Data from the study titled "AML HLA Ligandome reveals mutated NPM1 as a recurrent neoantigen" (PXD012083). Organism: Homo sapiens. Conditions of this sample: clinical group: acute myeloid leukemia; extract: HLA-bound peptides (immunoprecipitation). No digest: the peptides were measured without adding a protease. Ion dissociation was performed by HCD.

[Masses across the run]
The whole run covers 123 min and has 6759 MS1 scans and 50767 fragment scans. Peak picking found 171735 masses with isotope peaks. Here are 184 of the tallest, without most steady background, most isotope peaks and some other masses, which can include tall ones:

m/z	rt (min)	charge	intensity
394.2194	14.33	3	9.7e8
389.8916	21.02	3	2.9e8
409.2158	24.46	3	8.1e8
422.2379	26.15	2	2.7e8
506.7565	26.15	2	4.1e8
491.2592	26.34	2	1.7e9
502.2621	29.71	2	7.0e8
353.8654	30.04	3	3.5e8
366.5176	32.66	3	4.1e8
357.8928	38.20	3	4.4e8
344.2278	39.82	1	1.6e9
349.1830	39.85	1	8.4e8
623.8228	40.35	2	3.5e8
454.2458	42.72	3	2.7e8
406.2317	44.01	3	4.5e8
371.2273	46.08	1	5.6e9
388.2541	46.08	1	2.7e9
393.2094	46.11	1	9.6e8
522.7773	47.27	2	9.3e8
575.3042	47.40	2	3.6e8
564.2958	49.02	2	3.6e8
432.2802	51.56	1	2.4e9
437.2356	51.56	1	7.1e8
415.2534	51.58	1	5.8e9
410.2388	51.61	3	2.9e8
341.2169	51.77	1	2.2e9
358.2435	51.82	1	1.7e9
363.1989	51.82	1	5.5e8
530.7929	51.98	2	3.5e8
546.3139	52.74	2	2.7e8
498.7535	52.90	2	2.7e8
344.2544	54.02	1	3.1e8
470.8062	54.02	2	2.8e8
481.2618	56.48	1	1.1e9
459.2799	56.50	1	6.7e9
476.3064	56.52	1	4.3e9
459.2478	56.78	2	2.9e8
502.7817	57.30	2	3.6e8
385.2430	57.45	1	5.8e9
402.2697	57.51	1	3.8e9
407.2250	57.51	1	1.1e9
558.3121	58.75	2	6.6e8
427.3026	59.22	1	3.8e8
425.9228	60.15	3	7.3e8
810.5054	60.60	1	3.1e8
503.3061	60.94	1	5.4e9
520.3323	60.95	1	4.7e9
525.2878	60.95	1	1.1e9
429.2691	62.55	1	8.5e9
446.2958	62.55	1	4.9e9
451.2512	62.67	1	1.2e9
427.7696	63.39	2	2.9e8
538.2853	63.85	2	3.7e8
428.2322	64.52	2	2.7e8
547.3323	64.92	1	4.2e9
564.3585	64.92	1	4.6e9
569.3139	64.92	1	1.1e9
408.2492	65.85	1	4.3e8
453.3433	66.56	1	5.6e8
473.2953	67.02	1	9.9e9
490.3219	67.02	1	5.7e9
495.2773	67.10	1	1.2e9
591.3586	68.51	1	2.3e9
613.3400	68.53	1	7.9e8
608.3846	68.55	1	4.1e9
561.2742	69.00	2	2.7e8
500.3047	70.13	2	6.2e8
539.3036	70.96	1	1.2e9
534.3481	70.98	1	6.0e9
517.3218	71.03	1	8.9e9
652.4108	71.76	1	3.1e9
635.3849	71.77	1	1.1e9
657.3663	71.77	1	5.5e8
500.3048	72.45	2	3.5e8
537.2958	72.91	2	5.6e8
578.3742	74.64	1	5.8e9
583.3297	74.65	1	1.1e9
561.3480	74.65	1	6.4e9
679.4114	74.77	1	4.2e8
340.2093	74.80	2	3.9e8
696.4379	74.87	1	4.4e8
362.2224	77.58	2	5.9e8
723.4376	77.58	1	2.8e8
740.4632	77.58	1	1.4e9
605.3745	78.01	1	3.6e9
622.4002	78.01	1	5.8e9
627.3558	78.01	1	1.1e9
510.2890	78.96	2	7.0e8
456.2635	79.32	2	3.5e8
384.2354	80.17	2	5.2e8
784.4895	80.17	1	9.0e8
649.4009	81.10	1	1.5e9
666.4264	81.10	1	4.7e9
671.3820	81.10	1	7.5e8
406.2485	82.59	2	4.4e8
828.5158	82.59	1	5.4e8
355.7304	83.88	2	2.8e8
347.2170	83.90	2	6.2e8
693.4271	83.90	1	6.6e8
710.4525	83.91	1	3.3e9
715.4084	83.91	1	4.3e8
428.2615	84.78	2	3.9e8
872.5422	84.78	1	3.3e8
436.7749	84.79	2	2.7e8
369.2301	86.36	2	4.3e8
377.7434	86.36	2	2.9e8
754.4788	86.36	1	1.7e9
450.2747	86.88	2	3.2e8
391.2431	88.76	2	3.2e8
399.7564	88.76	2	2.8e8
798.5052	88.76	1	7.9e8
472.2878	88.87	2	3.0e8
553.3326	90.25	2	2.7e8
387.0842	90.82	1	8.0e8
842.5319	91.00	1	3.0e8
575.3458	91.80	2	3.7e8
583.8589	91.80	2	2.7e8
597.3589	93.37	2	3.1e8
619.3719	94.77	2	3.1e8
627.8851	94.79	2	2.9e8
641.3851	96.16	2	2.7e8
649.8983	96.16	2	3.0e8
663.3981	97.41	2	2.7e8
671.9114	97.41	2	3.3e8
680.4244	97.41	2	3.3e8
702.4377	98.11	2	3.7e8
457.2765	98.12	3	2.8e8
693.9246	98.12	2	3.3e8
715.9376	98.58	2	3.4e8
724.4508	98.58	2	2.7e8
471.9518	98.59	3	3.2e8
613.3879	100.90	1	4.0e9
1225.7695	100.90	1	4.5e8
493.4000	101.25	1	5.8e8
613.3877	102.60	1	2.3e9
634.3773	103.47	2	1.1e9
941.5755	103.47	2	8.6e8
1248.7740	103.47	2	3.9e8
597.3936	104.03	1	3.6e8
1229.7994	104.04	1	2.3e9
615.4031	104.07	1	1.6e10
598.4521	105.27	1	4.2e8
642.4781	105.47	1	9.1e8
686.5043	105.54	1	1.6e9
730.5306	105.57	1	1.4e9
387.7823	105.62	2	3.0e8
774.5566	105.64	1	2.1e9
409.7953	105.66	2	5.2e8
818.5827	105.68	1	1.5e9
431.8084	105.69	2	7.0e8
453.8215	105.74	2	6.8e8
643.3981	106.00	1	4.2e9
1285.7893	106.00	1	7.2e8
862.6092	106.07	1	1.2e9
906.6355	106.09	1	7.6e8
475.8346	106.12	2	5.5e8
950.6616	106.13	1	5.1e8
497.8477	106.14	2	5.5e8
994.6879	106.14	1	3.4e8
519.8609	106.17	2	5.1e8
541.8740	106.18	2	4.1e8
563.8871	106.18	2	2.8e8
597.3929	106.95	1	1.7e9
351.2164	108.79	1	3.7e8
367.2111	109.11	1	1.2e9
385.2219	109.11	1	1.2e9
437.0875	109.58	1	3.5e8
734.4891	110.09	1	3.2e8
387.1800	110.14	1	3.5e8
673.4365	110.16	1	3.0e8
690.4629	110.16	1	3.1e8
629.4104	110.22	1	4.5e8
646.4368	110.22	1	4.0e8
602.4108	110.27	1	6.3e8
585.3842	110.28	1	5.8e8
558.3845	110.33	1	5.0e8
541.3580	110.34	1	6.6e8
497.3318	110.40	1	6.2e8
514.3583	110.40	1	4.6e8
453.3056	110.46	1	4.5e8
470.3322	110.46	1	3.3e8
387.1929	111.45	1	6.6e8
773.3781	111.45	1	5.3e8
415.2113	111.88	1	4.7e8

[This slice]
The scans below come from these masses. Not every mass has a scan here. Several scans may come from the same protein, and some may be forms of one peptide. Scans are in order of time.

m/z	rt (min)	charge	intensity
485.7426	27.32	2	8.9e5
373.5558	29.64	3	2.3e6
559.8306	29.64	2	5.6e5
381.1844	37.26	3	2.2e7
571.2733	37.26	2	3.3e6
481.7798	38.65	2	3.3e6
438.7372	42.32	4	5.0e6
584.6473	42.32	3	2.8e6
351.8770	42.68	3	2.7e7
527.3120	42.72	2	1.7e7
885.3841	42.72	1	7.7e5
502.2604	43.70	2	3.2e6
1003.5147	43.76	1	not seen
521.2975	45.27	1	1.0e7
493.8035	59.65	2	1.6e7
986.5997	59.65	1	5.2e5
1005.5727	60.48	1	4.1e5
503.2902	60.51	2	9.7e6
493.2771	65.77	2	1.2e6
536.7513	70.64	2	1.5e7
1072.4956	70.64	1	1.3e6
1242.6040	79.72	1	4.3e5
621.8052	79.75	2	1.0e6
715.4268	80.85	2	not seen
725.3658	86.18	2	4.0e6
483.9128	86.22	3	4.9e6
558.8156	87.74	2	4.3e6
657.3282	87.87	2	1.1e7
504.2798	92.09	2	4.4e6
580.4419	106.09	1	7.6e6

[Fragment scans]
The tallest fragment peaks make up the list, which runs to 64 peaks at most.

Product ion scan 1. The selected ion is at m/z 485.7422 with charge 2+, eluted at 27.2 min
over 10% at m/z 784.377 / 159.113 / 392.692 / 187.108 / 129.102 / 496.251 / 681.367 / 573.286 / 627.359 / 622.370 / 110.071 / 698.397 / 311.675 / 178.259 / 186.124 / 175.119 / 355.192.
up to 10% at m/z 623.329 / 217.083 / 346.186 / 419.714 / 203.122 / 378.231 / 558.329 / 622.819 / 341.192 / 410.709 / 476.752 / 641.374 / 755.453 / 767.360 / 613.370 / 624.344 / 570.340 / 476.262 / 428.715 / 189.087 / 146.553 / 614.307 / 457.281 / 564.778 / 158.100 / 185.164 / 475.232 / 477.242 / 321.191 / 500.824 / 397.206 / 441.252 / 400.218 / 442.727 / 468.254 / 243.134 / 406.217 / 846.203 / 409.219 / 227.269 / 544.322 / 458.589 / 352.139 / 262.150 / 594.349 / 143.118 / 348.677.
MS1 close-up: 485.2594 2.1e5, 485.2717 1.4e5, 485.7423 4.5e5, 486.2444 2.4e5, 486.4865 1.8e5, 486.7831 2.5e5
Matches:
- SVCGKSFSR (0.99)
Protein: Zinc finger protein 8 (ZNF8, P17098)
Peak annotations: 175.119 [y1], 262.150 [y2], 409.219 [y3], 496.251 [y4], 624.344 [y5], 681.367 [y6], 784.377 [y7], 392.692 [y7++], 187.108 [b2], 475.232 [b5], 159.113 [a2], 186.124 [internal GK]

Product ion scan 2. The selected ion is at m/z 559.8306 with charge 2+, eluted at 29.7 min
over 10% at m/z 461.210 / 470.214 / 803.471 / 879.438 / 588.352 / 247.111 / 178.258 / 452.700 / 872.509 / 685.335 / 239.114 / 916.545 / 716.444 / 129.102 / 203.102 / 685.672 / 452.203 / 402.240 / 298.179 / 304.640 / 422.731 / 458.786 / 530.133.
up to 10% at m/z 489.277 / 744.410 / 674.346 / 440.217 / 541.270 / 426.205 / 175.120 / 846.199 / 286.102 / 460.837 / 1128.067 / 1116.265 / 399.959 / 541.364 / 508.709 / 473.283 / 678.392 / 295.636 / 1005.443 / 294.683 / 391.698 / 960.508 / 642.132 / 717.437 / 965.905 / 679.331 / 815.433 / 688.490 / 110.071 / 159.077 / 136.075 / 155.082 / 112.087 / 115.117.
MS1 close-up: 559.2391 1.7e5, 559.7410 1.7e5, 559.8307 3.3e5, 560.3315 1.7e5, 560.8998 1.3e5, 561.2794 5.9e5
Matches:
- TTISKVSQVR (0.99)
Protein: WD repeat-containing protein 3 (WDR3, Q9UNX4)
Peak annotations: 175.120 [y1], 402.240 [y3], 489.277 [y4], 588.352 [y5], 716.444 [y6], 803.471 [y7], 916.545 [y8], 458.786 [y8++], 203.102 [b2], 298.179 [b3-H2O], 112.087 [immonium R-NH3]

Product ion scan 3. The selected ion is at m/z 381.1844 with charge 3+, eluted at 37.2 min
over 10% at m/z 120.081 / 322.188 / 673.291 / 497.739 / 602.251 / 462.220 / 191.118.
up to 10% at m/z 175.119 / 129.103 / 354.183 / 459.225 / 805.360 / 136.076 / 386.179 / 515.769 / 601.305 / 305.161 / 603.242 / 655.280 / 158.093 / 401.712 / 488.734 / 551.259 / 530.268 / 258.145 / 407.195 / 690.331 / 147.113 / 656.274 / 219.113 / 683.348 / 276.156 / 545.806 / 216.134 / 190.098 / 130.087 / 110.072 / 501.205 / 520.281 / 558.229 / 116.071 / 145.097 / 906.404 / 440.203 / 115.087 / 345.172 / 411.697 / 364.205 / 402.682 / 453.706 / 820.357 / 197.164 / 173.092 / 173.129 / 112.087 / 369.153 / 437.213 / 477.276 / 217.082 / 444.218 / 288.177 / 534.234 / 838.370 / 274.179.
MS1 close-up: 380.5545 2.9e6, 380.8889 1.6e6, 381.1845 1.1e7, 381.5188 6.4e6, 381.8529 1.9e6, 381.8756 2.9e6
Matches:
- FATDRNDFR (0.99)
Protein: Mitochondrial import receptor subunit TOM6 homolog (TOMM6, Q96B49)
Peak annotations: 175.119 [y1], 322.188 [y2], 437.213 [y3], 551.259 [y4], 354.183 [y5++], 411.697 [y6++], 462.220 [y7++], 497.739 [y8++], 219.113 [b2], 820.357 [b7], 158.093 [y1-NH3], 305.161 [y2-NH3], 534.234 [y4-NH3], 690.331 [y5-NH3], 805.360 [y6-NH3], 906.404 [y7-NH3], 453.706 [y7-NH3++], 488.734 [y8-H2O++], 191.118 [a2], 145.097 [internal AT-CO], 173.092 [internal AT], 217.082 [internal TD], 386.179 [internal DRN], 444.218 [internal ATDR], 501.205 [internal DRND], 112.087 [immonium R-NH3], 120.081 [immonium F]

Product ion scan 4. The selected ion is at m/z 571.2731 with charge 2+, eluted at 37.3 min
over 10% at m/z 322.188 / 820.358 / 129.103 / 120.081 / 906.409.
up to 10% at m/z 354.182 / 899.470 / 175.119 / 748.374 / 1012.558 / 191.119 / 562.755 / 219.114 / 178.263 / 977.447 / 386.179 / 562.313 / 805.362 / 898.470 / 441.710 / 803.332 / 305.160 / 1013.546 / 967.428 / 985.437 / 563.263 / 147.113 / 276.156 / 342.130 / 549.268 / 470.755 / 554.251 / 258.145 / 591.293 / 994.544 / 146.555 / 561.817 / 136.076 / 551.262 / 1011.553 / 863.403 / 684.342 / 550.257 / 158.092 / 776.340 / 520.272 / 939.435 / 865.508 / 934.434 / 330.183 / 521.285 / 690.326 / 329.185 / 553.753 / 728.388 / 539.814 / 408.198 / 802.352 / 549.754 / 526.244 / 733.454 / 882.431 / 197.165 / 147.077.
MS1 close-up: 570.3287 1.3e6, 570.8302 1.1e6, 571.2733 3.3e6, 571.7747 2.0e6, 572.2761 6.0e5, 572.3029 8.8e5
The same neutral mass as scan 3, in a different charge state and at about the same time. Recurring here: scan 3's b2, b7, y1, y2, y4 and y5++.
Matches:
- FATDRNDFR (0.98)
Protein: Mitochondrial import receptor subunit TOM6 homolog (TOMM6, Q96B49)
Peak annotations: 175.119 [y1], 322.188 [y2], 551.262 [y4], 354.182 [y5++], 219.114 [b2], 591.293 [b5], 820.358 [b7], 967.428 [b8], 158.092 [y1-NH3], 305.160 [y2-NH3], 690.326 [y5-NH3], 805.362 [y6-NH3], 906.409 [y7-NH3], 977.447 [y8-NH3], 802.352 [b7-H2O], 803.332 [b7-NH3], 191.119 [a2], 939.435 [a8], 562.755 [prec-NH3++], 386.179 [internal DRN], 120.081 [immonium F]

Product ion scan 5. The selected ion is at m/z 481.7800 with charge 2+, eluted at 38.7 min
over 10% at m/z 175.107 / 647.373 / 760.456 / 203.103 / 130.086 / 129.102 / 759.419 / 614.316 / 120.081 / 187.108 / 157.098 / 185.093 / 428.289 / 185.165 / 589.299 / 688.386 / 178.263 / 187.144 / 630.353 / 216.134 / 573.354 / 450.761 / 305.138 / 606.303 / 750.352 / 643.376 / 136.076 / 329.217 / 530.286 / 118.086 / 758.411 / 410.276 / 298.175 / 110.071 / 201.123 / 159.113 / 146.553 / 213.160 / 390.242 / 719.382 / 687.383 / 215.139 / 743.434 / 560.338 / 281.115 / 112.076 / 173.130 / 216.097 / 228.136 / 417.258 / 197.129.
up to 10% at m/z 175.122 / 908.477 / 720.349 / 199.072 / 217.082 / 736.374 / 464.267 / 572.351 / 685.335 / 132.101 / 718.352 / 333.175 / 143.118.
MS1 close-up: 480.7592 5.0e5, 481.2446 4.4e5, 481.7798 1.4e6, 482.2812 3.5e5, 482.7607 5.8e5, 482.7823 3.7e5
Against scan 2, this peptide measures about 156.10 Da lighter. Shared peaks include that scan's b2. Moved by the same mass: that scan's y4 to 333.175 (y3 here), y6 to 560.338 (y5 here), y7 to 647.373 (y6 here), y8 to 760.456 (y7 here).
Matches:
- TTISKVSQV (0.95)
Protein: WD repeat-containing protein 3 (WDR3, Q9UNX4)
Peak annotations: 118.086 [y1], 333.175 [y3], 560.338 [y5], 647.373 [y6], 760.456 [y7], 203.103 [b2], 228.136 [y2-H2O], 743.434 [y7-NH3], 185.093 [b2-H2O], 298.175 [b3-H2O], 175.107 [a2], 329.217 [internal ISK], 428.289 [internal ISKV]

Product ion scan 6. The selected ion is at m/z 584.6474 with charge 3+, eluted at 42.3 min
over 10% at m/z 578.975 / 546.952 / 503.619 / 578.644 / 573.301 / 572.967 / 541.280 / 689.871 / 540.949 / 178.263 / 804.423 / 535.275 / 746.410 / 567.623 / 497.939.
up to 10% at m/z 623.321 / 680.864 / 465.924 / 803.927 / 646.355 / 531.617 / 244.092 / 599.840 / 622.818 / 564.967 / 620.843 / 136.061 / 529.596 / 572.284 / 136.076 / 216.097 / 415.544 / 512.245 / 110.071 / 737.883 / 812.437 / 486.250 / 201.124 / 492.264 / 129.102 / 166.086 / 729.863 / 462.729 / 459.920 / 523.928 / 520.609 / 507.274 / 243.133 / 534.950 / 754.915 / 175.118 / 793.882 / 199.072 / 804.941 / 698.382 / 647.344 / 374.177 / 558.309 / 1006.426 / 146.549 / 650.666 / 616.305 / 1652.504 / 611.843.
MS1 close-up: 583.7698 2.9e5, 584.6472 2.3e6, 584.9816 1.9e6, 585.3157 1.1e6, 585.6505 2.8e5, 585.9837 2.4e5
Matches:
- QDLSGRISRARHNEL (0.90)
Protein: Alpha-2-macroglobulin receptor-associated protein (LRPAP1, P30533)
Peak annotations: 512.245 [y4], 698.382 [y12++], 465.924 [y12+++], 754.915 [y13++], 503.619 [y13+++], 812.437 [y14++], 244.092 [b2], 507.274 [b9++], 620.843 [b11++], 746.410 [b13++], 243.133 [y2-H2O], 646.355 [y11-NH3++], 689.871 [y12-NH3++], 803.927 [y14-NH3++], 611.843 [b11-H2O++], 680.864 [b12-NH3++], 737.883 [b13-NH3++], 216.097 [a2], 578.644 [prec-H2O+++], 578.975 [prec-NH3+++], 110.071 [immonium H], 804.423 [y14-NH3++ iso1]

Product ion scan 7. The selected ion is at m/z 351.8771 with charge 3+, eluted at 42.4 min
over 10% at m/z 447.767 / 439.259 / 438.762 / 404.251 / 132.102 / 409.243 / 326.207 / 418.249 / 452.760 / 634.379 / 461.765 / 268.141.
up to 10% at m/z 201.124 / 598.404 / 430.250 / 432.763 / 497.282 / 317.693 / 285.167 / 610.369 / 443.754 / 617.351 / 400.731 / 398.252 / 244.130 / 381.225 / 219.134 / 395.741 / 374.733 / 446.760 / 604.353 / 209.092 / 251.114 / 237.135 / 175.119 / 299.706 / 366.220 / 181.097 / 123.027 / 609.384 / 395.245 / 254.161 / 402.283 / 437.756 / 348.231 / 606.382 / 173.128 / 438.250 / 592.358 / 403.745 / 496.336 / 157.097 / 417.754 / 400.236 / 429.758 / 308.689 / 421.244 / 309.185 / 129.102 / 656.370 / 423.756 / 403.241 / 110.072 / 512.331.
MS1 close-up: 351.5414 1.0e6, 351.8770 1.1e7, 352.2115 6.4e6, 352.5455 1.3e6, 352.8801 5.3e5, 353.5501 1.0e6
Matches:
- QRLPRPSSL (0.99)
Protein: Fermitin family homolog 3 (FERMT3, Q86UX7)
Peak annotations: 132.102 [y1], 219.134 [y2], 656.370 [y6], 285.167 [b2], 398.252 [b3], 326.207 [b5++], 374.733 [b6++], 418.249 [b7++], 461.765 [b8++], 201.124 [y2-H2O], 268.141 [b2-NH3], 381.225 [b3-NH3], 634.379 [b5-NH3], 317.693 [b5-NH3++], 366.220 [b6-NH3++], 409.243 [b7-H2O++], 452.760 [b8-H2O++]

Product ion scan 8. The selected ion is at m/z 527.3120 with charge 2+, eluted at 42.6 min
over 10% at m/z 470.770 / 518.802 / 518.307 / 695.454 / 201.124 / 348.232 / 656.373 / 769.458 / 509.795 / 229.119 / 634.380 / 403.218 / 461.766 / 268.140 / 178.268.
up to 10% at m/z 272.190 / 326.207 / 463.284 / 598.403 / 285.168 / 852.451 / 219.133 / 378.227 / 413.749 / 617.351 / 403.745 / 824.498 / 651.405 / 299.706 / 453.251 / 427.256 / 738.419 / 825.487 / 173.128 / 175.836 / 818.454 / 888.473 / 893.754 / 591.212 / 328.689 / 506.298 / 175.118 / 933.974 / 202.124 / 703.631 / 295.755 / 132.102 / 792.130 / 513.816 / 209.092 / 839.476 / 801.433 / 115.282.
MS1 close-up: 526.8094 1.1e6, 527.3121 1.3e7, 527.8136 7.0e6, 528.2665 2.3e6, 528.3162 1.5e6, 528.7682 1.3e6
Same neutral mass as scan 7, in a different charge state and at about the same time. The peaks in common include scan 7's b2, b5++, b8++, y1, y2 and y6.
Matches:
- QRLPRPSSL (0.99)
Protein: Fermitin family homolog 3 (FERMT3, Q86UX7)
Peak annotations: 132.102 [y1], 219.133 [y2], 403.218 [y4], 656.373 [y6], 328.689 [y6++], 769.458 [y7], 463.284 [y8++], 285.168 [b2], 651.405 [b5], 326.207 [b5++], 461.766 [b8++], 201.124 [y2-H2O], 268.140 [b2-NH3], 634.380 [b5-NH3], 453.251 [b8-NH3++], 518.307 [prec-H2O++], 518.802 [prec-NH3++]

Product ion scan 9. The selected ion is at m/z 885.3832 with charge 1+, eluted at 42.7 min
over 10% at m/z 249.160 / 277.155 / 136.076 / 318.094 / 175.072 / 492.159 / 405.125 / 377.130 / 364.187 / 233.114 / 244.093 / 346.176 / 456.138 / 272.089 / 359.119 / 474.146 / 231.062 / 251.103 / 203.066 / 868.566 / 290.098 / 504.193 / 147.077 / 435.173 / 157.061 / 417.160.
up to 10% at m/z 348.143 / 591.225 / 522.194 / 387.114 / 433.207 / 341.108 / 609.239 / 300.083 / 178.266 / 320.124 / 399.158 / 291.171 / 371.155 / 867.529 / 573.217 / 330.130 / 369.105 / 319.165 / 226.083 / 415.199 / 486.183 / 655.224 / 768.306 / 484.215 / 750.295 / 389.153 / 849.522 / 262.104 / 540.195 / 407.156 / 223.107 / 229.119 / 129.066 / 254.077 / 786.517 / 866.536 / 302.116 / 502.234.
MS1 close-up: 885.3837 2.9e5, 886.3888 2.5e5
Matches:
- LYSSSDDV (0.99)
Protein: Protein disulfide-isomerase A6 (PDIA6, Q15084)
Peak annotations: 233.114 [y2], 348.143 [y3], 435.173 [y4], 609.239 [y6], 277.155 [b2], 364.187 [b3], 768.306 [b7], 330.130 [y3-H2O], 417.160 [y4-H2O], 504.193 [y5-H2O], 591.225 [y6-H2O], 433.207 [b4-H2O], 750.295 [b7-H2O], 249.160 [a2], 244.093 [internal SSS-H2O], 262.104 [internal SSS], 272.089 [internal SSD-H2O], 290.098 [internal SSD], 300.083 [internal SDD-H2O], 318.094 [internal SDD], 377.130 [internal SSSD], 405.125 [internal SSDD], 136.076 [immonium Y]

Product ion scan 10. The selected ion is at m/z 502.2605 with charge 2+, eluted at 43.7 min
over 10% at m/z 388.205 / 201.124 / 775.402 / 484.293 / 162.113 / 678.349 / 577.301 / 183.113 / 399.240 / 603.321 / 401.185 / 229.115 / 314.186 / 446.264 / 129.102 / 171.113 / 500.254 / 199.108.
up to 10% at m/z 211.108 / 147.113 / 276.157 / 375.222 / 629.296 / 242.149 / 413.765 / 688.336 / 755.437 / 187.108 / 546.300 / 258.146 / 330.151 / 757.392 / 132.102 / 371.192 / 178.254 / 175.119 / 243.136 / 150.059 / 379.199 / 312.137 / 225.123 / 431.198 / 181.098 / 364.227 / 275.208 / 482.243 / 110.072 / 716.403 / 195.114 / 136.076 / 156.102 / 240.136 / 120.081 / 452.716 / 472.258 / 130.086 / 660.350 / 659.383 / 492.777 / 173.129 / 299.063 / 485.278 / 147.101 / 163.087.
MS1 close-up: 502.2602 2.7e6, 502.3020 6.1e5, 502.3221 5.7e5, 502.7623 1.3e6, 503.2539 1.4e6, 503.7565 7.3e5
Matches:
- EVPTMAVEK (0.99)
Protein: DNA-directed RNA polymerases I and III subunit RPAC1 (POLR1C, O15160)
Peak annotations: 147.113 [y1], 276.157 [y2], 375.222 [y3], 446.264 [y4], 577.301 [y5], 678.349 [y6], 775.402 [y7], 388.205 [y7++], 229.115 [b2], 629.296 [b6], 129.102 [y1-H2O], 130.086 [y1-NH3], 258.146 [y2-H2O], 757.392 [y7-H2O], 379.199 [y7-H2O++], 211.108 [b2-H2O], 201.124 [a2], 171.113 [internal AV], 181.098 [internal PT-H2O], 199.108 [internal PT], 312.137 [internal PTM-H2O], 330.151 [internal PTM], 401.185 [internal PTMA], 431.198 [internal MAVE], 500.254 [internal PTMAV]

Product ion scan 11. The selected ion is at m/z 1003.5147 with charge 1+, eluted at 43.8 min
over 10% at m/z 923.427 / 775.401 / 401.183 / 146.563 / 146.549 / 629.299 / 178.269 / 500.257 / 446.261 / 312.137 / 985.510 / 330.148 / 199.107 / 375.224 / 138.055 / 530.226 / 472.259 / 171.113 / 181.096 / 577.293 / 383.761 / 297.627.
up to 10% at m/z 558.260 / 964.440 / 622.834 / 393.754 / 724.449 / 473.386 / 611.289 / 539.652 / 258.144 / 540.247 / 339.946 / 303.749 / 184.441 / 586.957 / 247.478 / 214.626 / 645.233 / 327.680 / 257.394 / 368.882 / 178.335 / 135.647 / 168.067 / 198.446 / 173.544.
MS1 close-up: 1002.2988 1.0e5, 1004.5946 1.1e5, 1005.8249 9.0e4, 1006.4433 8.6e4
Same neutral mass as scan 10, at another charge and at about the same time. Recurring here: that scan's b6, y3, y4 and y7.
Matches:
- EVPTMAVEK (0.98)
Protein: DNA-directed RNA polymerases I and III subunit RPAC1 (POLR1C, O15160)
Peak annotations: 375.224 [y3], 446.261 [y4], 775.401 [y7], 558.260 [b5], 629.299 [b6], 258.144 [y2-H2O], 540.247 [b5-H2O], 611.289 [b6-H2O], 985.510 [prec-H2O], 312.137 [internal PTM-H2O], 330.148 [internal PTM], 401.183 [internal PTMA], 500.257 [internal PTMAV]

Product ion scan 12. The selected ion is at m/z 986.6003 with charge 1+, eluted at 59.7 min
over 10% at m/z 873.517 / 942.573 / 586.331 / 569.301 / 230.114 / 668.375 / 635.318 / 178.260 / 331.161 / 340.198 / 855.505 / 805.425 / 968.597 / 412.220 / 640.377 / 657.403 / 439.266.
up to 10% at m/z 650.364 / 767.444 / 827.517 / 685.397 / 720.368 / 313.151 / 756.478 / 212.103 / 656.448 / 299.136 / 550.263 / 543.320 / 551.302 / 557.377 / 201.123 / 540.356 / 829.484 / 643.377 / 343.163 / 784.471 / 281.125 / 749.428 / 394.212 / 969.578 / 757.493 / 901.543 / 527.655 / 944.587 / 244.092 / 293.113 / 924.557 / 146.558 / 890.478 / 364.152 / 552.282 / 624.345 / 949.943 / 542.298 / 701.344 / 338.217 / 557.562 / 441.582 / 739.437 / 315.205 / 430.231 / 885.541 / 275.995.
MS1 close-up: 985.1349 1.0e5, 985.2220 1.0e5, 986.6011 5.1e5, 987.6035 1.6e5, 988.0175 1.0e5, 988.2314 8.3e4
Matches:
- TQTVRVVAL (0.99)
Protein: Phosphomevalonate kinase (PMVK, Q15126)
Peak annotations: 557.377 [y5], 656.448 [y6], 757.493 [y7], 230.114 [b2], 331.161 [b3], 430.231 [b4], 586.331 [b5], 685.397 [b6], 784.471 [b7], 855.505 [b8], 540.356 [y5-NH3], 412.220 [b4-H2O], 569.301 [b5-NH3], 668.375 [b6-NH3], 767.444 [b7-NH3], 657.403 [a6], 756.478 [a7], 968.597 [prec-H2O], 969.578 [prec-NH3]

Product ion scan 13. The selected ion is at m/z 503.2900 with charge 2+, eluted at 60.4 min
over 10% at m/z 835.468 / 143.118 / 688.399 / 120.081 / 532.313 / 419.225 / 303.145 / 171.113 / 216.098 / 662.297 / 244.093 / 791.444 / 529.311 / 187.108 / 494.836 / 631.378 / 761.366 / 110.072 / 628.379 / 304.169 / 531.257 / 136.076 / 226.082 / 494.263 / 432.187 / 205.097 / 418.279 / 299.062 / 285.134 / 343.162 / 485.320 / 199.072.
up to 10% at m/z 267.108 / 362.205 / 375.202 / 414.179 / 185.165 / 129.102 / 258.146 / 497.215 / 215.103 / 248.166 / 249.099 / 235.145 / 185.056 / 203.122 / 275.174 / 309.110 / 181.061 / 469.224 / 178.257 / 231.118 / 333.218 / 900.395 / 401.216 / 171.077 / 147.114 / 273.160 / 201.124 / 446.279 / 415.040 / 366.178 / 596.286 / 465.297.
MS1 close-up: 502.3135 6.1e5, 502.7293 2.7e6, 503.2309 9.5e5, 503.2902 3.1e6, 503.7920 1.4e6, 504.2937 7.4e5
Matches:
- AVFGVIGSQK (0.99)
Protein: WD repeat-containing protein 3 (WDR3, Q9UNX4)
Peak annotations: 147.114 [y1], 275.174 [y2], 362.205 [y3], 419.225 [y4], 532.313 [y5], 631.378 [y6], 688.399 [y7], 835.468 [y8], 171.113 [b2], 375.202 [b4], 129.102 [y1-H2O], 258.146 [y2-NH3], 401.216 [y4-H2O], 143.118 [a2], 205.097 [internal FG], 216.098 [internal SQ], 304.169 [internal VFG], 120.081 [immonium F]

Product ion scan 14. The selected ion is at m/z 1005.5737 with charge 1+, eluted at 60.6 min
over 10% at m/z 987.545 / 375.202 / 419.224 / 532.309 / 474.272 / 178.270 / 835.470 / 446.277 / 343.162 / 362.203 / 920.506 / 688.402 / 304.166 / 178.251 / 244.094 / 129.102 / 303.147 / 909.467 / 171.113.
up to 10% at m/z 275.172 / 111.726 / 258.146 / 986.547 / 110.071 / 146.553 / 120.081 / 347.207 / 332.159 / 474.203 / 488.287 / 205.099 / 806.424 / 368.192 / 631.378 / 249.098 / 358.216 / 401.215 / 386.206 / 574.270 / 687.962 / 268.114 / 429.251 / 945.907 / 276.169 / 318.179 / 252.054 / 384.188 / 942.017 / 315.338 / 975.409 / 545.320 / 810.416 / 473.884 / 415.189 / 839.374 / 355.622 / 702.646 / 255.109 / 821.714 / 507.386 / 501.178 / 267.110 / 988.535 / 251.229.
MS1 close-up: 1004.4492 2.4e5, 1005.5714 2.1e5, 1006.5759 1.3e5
The same neutral mass as scan 13, at another charge and at about the same time. Shared peaks include that scan's b4, y2, y3, y4, y5, y6, y7 and y8.
Matches:
- AVFGVIGSQK (0.99)
Protein: WD repeat-containing protein 3 (WDR3, Q9UNX4)
Peak annotations: 275.172 [y2], 362.203 [y3], 419.224 [y4], 532.309 [y5], 631.378 [y6], 688.402 [y7], 835.470 [y8], 171.113 [b2], 318.179 [b3], 375.202 [b4], 474.272 [b5], 129.102 [y1-H2O], 401.215 [y4-H2O], 347.207 [a4], 446.277 [a5], 988.535 [prec-NH3], 205.099 [internal FG], 258.146 [internal IGS], 304.166 [internal VFG], 386.206 [internal IGSQ], 120.081 [immonium F]

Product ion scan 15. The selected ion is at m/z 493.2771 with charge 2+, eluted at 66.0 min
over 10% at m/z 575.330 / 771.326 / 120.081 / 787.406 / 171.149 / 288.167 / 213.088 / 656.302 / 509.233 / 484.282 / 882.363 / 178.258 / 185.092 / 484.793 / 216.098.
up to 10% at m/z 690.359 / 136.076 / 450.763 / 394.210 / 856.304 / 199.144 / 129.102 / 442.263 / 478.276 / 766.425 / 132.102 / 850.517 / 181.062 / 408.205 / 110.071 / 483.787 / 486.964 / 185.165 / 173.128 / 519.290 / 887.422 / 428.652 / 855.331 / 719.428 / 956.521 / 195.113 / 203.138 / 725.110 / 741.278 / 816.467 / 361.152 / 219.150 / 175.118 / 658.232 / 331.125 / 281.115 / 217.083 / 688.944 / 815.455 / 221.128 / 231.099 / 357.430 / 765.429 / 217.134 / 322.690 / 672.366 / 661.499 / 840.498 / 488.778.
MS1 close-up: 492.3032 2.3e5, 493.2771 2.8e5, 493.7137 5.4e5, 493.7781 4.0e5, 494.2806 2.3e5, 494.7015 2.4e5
Matches:
- VVPDPFVGR (0.99)
Protein: Potassium voltage-gated channel subfamily E regulatory beta subunit 5 (KCNE5, Q9UJ90)
Peak annotations: 175.118 [y1], 478.276 [y4], 575.330 [y5], 288.167 [y5++], 690.359 [y6], 787.406 [y7], 394.210 [y7++], 199.144 [b2], 171.149 [a2], 120.081 [immonium F]

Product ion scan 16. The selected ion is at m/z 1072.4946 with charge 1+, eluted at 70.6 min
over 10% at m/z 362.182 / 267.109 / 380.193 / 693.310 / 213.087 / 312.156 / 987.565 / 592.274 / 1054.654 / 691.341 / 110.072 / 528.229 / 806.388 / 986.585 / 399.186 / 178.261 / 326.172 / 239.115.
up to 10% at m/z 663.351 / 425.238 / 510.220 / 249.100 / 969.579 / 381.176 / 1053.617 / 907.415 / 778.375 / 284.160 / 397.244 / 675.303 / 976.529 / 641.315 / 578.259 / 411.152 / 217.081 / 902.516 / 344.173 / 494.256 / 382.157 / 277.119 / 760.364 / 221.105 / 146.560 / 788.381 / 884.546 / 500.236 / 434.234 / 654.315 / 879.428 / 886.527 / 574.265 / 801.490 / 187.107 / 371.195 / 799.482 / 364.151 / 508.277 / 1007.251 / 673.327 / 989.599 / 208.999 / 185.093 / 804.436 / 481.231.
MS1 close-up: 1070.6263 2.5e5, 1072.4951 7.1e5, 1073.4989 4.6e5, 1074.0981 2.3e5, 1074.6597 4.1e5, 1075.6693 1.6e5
Matches:
- HELPDVSEF (0.99)
Protein: Endoplasmic reticulum membrane protein complex subunit 7 (EMC7, Q9NPA0)
Peak annotations: 382.157 [y3], 481.231 [y4], 693.310 [y6], 806.388 [y7], 267.109 [b2], 380.193 [b3], 592.274 [b5], 691.341 [b6], 778.375 [b7], 907.415 [b8], 277.119 [y2-H2O], 364.151 [y3-H2O], 675.303 [y6-H2O], 788.381 [y7-H2O], 574.265 [b5-H2O], 673.327 [b6-H2O], 760.364 [b7-H2O], 239.115 [a2], 663.351 [a6], 312.156 [internal PDV], 326.172 [internal LPD], 399.186 [internal PDVS], 425.238 [internal LPDV], 528.229 [internal PDVSE], 110.072 [immonium H]

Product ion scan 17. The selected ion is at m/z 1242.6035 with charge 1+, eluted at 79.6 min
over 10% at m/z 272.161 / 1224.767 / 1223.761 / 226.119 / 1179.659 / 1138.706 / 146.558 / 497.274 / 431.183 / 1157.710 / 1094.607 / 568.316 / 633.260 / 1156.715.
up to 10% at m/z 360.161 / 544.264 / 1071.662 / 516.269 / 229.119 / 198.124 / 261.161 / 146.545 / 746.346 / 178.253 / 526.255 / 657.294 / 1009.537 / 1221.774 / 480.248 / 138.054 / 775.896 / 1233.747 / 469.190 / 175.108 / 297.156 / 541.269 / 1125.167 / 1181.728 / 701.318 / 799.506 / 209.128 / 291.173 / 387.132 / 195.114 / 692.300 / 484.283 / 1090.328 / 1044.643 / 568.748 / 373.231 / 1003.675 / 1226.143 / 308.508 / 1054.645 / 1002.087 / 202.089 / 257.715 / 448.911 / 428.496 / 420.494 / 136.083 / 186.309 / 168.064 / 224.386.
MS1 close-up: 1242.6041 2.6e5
Matches:
- SDIDLMAPQPGV (0.99)
Protein: Mitochondrial import receptor subunit TOM6 homolog (TOMM6, Q96B49)
Peak annotations: 175.108 [y2], 272.161 [y3], 497.274 [y5], 568.316 [y6], 431.183 [b4], 544.264 [b5], 746.346 [b7], 657.294 [b6-H2O], 516.269 [a5], 297.156 [internal APQ], 360.161 [internal DLM]

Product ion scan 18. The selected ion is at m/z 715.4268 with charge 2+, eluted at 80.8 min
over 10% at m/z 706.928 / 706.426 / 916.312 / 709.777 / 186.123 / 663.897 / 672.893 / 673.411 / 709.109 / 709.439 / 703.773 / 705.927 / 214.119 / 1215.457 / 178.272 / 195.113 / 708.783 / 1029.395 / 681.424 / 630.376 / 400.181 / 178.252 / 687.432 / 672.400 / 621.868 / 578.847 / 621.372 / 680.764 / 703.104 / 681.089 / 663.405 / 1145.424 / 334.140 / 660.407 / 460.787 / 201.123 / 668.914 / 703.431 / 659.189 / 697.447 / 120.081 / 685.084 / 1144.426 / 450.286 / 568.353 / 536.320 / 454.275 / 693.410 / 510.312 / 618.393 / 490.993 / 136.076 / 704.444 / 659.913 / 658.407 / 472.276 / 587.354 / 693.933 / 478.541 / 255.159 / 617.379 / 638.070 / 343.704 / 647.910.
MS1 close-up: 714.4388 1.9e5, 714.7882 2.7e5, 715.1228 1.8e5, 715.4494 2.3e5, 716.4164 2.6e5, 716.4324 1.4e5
Matches: none found

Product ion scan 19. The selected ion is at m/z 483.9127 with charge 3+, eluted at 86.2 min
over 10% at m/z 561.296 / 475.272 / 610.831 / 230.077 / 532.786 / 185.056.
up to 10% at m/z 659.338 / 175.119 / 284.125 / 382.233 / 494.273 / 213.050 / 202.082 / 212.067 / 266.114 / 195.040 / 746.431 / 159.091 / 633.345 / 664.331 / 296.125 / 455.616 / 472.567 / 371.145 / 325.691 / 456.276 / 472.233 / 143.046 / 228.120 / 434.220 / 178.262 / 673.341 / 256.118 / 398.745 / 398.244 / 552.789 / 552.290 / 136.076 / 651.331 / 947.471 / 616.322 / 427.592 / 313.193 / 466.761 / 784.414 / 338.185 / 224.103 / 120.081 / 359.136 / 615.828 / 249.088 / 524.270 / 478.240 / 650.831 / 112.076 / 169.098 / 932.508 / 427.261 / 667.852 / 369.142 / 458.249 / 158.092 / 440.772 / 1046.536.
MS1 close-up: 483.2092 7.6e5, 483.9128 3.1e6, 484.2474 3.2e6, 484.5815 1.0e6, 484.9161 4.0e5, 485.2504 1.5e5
Matches:
- DNVGDWLRGVYR (0.99)
Protein: Mitochondrial import receptor subunit TOM6 homolog (TOMM6, Q96B49)
Peak annotations: 175.119 [y1], 338.185 [y2], 494.273 [y4], 325.691 [y5++], 382.233 [y6++], 475.272 [y7++], 532.786 [y8++], 561.296 [y9++], 610.831 [y10++], 667.852 [y11++], 230.077 [b2], 158.092 [y1-NH3], 633.345 [y5-NH3], 746.431 [y6-NH3], 932.508 [y7-NH3], 466.761 [y7-NH3++], 524.270 [y8-NH3++], 552.290 [y9-H2O++], 552.789 [y9-NH3++], 659.338 [y11-NH3++], 212.067 [b2-H2O], 213.050 [b2-NH3], 369.142 [b4-NH3], 202.082 [a2], 478.240 [prec-NH3+++], 359.136 [internal GDW], 136.076 [immonium Y], 159.091 [immonium W]

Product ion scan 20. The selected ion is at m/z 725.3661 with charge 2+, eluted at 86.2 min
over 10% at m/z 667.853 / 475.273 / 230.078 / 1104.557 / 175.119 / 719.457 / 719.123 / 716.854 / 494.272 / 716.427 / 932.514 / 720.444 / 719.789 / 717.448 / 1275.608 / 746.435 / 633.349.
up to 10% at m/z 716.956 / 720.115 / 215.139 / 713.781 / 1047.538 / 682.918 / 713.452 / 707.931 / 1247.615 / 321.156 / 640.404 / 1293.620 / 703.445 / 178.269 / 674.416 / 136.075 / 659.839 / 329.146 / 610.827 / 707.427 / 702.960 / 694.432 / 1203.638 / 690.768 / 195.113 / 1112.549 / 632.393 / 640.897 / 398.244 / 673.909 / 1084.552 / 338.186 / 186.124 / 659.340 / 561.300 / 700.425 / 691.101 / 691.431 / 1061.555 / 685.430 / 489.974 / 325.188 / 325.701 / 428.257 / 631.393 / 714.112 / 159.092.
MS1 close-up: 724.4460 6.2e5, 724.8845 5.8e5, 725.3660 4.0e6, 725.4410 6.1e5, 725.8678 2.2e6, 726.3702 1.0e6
The same neutral mass as scan 19, in a different charge state and at about the same time. Recurring here: scan 19's b2, y1, y2, y4, y7++, y9++, y10++ and y11++.
Matches:
- DNVGDWLRGVYR (0.99)
Protein: Mitochondrial import receptor subunit TOM6 homolog (TOMM6, Q96B49)
Peak annotations: 175.119 [y1], 338.186 [y2], 494.272 [y4], 475.273 [y7++], 561.300 [y9++], 610.827 [y10++], 667.853 [y11++], 230.078 [b2], 329.146 [b3], 1112.549 [b10], 1275.608 [b11], 321.156 [y2-NH3], 633.349 [y5-NH3], 746.435 [y6-NH3], 932.514 [y7-NH3], 1047.538 [y8-NH3], 1104.557 [y9-NH3], 1203.638 [y10-NH3], 659.340 [y11-NH3++], 1084.552 [a10], 1247.615 [a11], 716.854 [prec-NH3++], 136.075 [immonium Y], 159.092 [immonium W], 659.839 [y11-NH3++ iso1]

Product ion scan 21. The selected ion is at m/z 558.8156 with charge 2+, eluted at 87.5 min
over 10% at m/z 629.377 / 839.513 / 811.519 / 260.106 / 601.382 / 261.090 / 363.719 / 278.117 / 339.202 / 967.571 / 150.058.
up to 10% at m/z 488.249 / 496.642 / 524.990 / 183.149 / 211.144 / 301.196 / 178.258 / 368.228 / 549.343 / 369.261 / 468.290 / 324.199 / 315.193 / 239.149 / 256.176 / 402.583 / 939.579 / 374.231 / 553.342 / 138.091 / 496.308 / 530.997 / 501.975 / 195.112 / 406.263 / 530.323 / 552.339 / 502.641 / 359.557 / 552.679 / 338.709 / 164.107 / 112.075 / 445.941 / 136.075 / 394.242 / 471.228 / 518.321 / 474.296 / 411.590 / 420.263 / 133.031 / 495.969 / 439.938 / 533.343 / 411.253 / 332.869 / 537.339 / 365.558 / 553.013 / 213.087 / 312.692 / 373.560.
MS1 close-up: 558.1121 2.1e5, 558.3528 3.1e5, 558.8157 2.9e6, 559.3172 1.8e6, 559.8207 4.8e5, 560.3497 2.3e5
Matches:
- VRLPYPLQM (0.99)
Protein: Endoplasmic reticulum membrane protein complex subunit 7 (EMC7, Q9NPA0)
Peak annotations: 150.058 [y1], 278.117 [y2], 488.249 [y4], 256.176 [b2], 369.261 [b3], 629.377 [b5], 315.193 [b5++], 363.719 [b6++], 839.513 [b7], 420.263 [b7++], 967.571 [b8], 260.106 [y2-H2O], 261.090 [y2-NH3], 471.228 [y4-NH3], 239.149 [b2-NH3], 411.253 [b7-H2O++], 601.382 [a5], 811.519 [a7], 939.579 [a8], 183.149 [internal LP-CO], 211.144 [internal LP], 339.202 [internal PLQ], 136.075 [immonium Y]

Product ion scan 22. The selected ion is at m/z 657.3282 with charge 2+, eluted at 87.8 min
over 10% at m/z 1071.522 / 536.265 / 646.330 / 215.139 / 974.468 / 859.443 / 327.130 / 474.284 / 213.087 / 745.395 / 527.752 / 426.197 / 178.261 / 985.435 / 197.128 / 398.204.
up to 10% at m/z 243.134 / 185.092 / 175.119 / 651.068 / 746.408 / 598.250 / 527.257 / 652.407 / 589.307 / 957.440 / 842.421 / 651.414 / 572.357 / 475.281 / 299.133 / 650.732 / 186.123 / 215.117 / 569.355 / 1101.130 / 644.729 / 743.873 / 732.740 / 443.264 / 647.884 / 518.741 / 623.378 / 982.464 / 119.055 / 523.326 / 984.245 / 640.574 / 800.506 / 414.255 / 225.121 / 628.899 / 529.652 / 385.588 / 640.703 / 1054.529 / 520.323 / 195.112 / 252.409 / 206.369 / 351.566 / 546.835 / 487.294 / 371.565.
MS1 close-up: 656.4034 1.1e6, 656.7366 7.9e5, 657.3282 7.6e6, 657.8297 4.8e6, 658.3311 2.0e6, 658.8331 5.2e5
Matches:
- EIPDNVGDWLR (0.99)
Protein: Mitochondrial import receptor subunit TOM6 homolog (TOMM6, Q96B49)
Peak annotations: 175.119 [y1], 474.284 [y3], 589.307 [y4], 646.330 [y5], 745.395 [y6], 859.443 [y7], 974.468 [y8], 1071.522 [y9], 536.265 [y9++], 243.134 [b2], 842.421 [y7-NH3], 957.440 [y8-NH3], 527.257 [y9-H2O++], 527.752 [y9-NH3++], 225.121 [b2-H2O], 215.139 [a2], 185.092 [internal PD-CO], 213.087 [internal PD], 327.130 [internal PDN], 426.197 [internal PDNV], 598.250 [internal PDNVGD]

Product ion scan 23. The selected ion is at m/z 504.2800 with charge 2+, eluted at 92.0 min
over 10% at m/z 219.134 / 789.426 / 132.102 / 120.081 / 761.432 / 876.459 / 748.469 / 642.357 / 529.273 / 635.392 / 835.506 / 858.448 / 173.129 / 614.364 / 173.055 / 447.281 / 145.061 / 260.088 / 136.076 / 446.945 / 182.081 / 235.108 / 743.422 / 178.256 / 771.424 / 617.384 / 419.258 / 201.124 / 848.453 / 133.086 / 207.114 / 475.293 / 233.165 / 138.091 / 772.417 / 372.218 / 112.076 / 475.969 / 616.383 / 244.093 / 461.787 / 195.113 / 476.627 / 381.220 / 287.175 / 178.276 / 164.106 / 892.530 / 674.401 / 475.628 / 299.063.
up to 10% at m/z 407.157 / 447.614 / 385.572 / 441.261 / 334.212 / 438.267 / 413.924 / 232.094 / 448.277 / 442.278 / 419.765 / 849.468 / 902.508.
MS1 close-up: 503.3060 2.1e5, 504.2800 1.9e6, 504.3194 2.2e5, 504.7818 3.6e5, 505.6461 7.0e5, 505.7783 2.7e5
Matches:
- DGSIRIFSL (0.99)
Protein: WD repeat-containing protein 3 (WDR3, Q9UNX4)
Peak annotations: 132.102 [y1], 219.134 [y2], 635.392 [y5], 748.469 [y6], 835.506 [y7], 892.530 [y8], 173.055 [b2], 260.088 [b3], 529.273 [b5], 642.357 [b6], 789.426 [b7], 876.459 [b8], 201.124 [y2-H2O], 617.384 [y5-H2O], 858.448 [b8-H2O], 145.061 [a2], 232.094 [a3], 614.364 [a6], 761.432 [a7], 207.114 [internal FS-CO], 235.108 [internal FS], 120.081 [immonium F]

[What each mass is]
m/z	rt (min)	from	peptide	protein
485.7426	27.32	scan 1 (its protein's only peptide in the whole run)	SVCGKSFSR	ZNF8 (rests on one peptide)
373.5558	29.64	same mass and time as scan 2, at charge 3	TTISKVSQVR	WDR3
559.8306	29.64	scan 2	TTISKVSQVR	WDR3
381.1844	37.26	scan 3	FATDRNDFR	TOMM6
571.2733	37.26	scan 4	FATDRNDFR	TOMM6
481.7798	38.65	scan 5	TTISKVSQV	WDR3
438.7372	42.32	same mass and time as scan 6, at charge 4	QDLSGRISRARHNEL	LRPAP1
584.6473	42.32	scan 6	QDLSGRISRARHNEL	LRPAP1
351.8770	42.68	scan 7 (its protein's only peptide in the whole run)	QRLPRPSSL	FERMT3 (rests on one peptide)
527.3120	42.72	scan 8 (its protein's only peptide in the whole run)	QRLPRPSSL	FERMT3 (rests on one peptide)
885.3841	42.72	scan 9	LYSSSDDV	PDIA6
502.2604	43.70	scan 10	EVPTMAVEK	POLR1C
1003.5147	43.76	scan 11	EVPTMAVEK	POLR1C
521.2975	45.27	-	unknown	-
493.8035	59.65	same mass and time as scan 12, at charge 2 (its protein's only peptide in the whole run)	TQTVRVVAL	PMVK (rests on one peptide)
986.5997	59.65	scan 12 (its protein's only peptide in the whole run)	TQTVRVVAL	PMVK (rests on one peptide)
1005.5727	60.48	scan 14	AVFGVIGSQK	WDR3
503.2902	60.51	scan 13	AVFGVIGSQK	WDR3
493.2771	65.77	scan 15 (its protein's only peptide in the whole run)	VVPDPFVGR	KCNE5 (rests on one peptide)
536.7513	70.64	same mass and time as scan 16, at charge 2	HELPDVSEF	EMC7
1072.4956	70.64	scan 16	HELPDVSEF	EMC7
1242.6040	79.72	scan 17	SDIDLMAPQPGV	TOMM6
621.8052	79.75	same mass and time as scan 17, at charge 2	SDIDLMAPQPGV	TOMM6
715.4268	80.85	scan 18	unknown	-
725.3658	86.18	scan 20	DNVGDWLRGVYR	TOMM6
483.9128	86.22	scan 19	DNVGDWLRGVYR	TOMM6
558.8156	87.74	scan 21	VRLPYPLQM	EMC7
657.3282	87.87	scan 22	EIPDNVGDWLR	TOMM6
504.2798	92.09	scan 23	DGSIRIFSL	WDR3
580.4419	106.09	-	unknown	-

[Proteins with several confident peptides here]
- Scans 2, 5, 13, 14 and 23: 4 peptides of WD repeat-containing protein 3 (WDR3, Q9UNX4). These scans cover residues 14-23, 86-94 and 883-892 of its 943 residues.
- Scans 3, 4, 17, 19, 20 and 22: 4 peptides of Mitochondrial import receptor subunit TOM6 homolog (TOMM6, Q96B49). These scans cover residues 19-42 and 63-74 of its 74 residues.
- Scans 16 and 21: 2 peptides of Endoplasmic reticulum membrane protein complex subunit 7 (EMC7, Q9NPA0). These scans cover residues 132-140 and 205-213 of its 242 residues.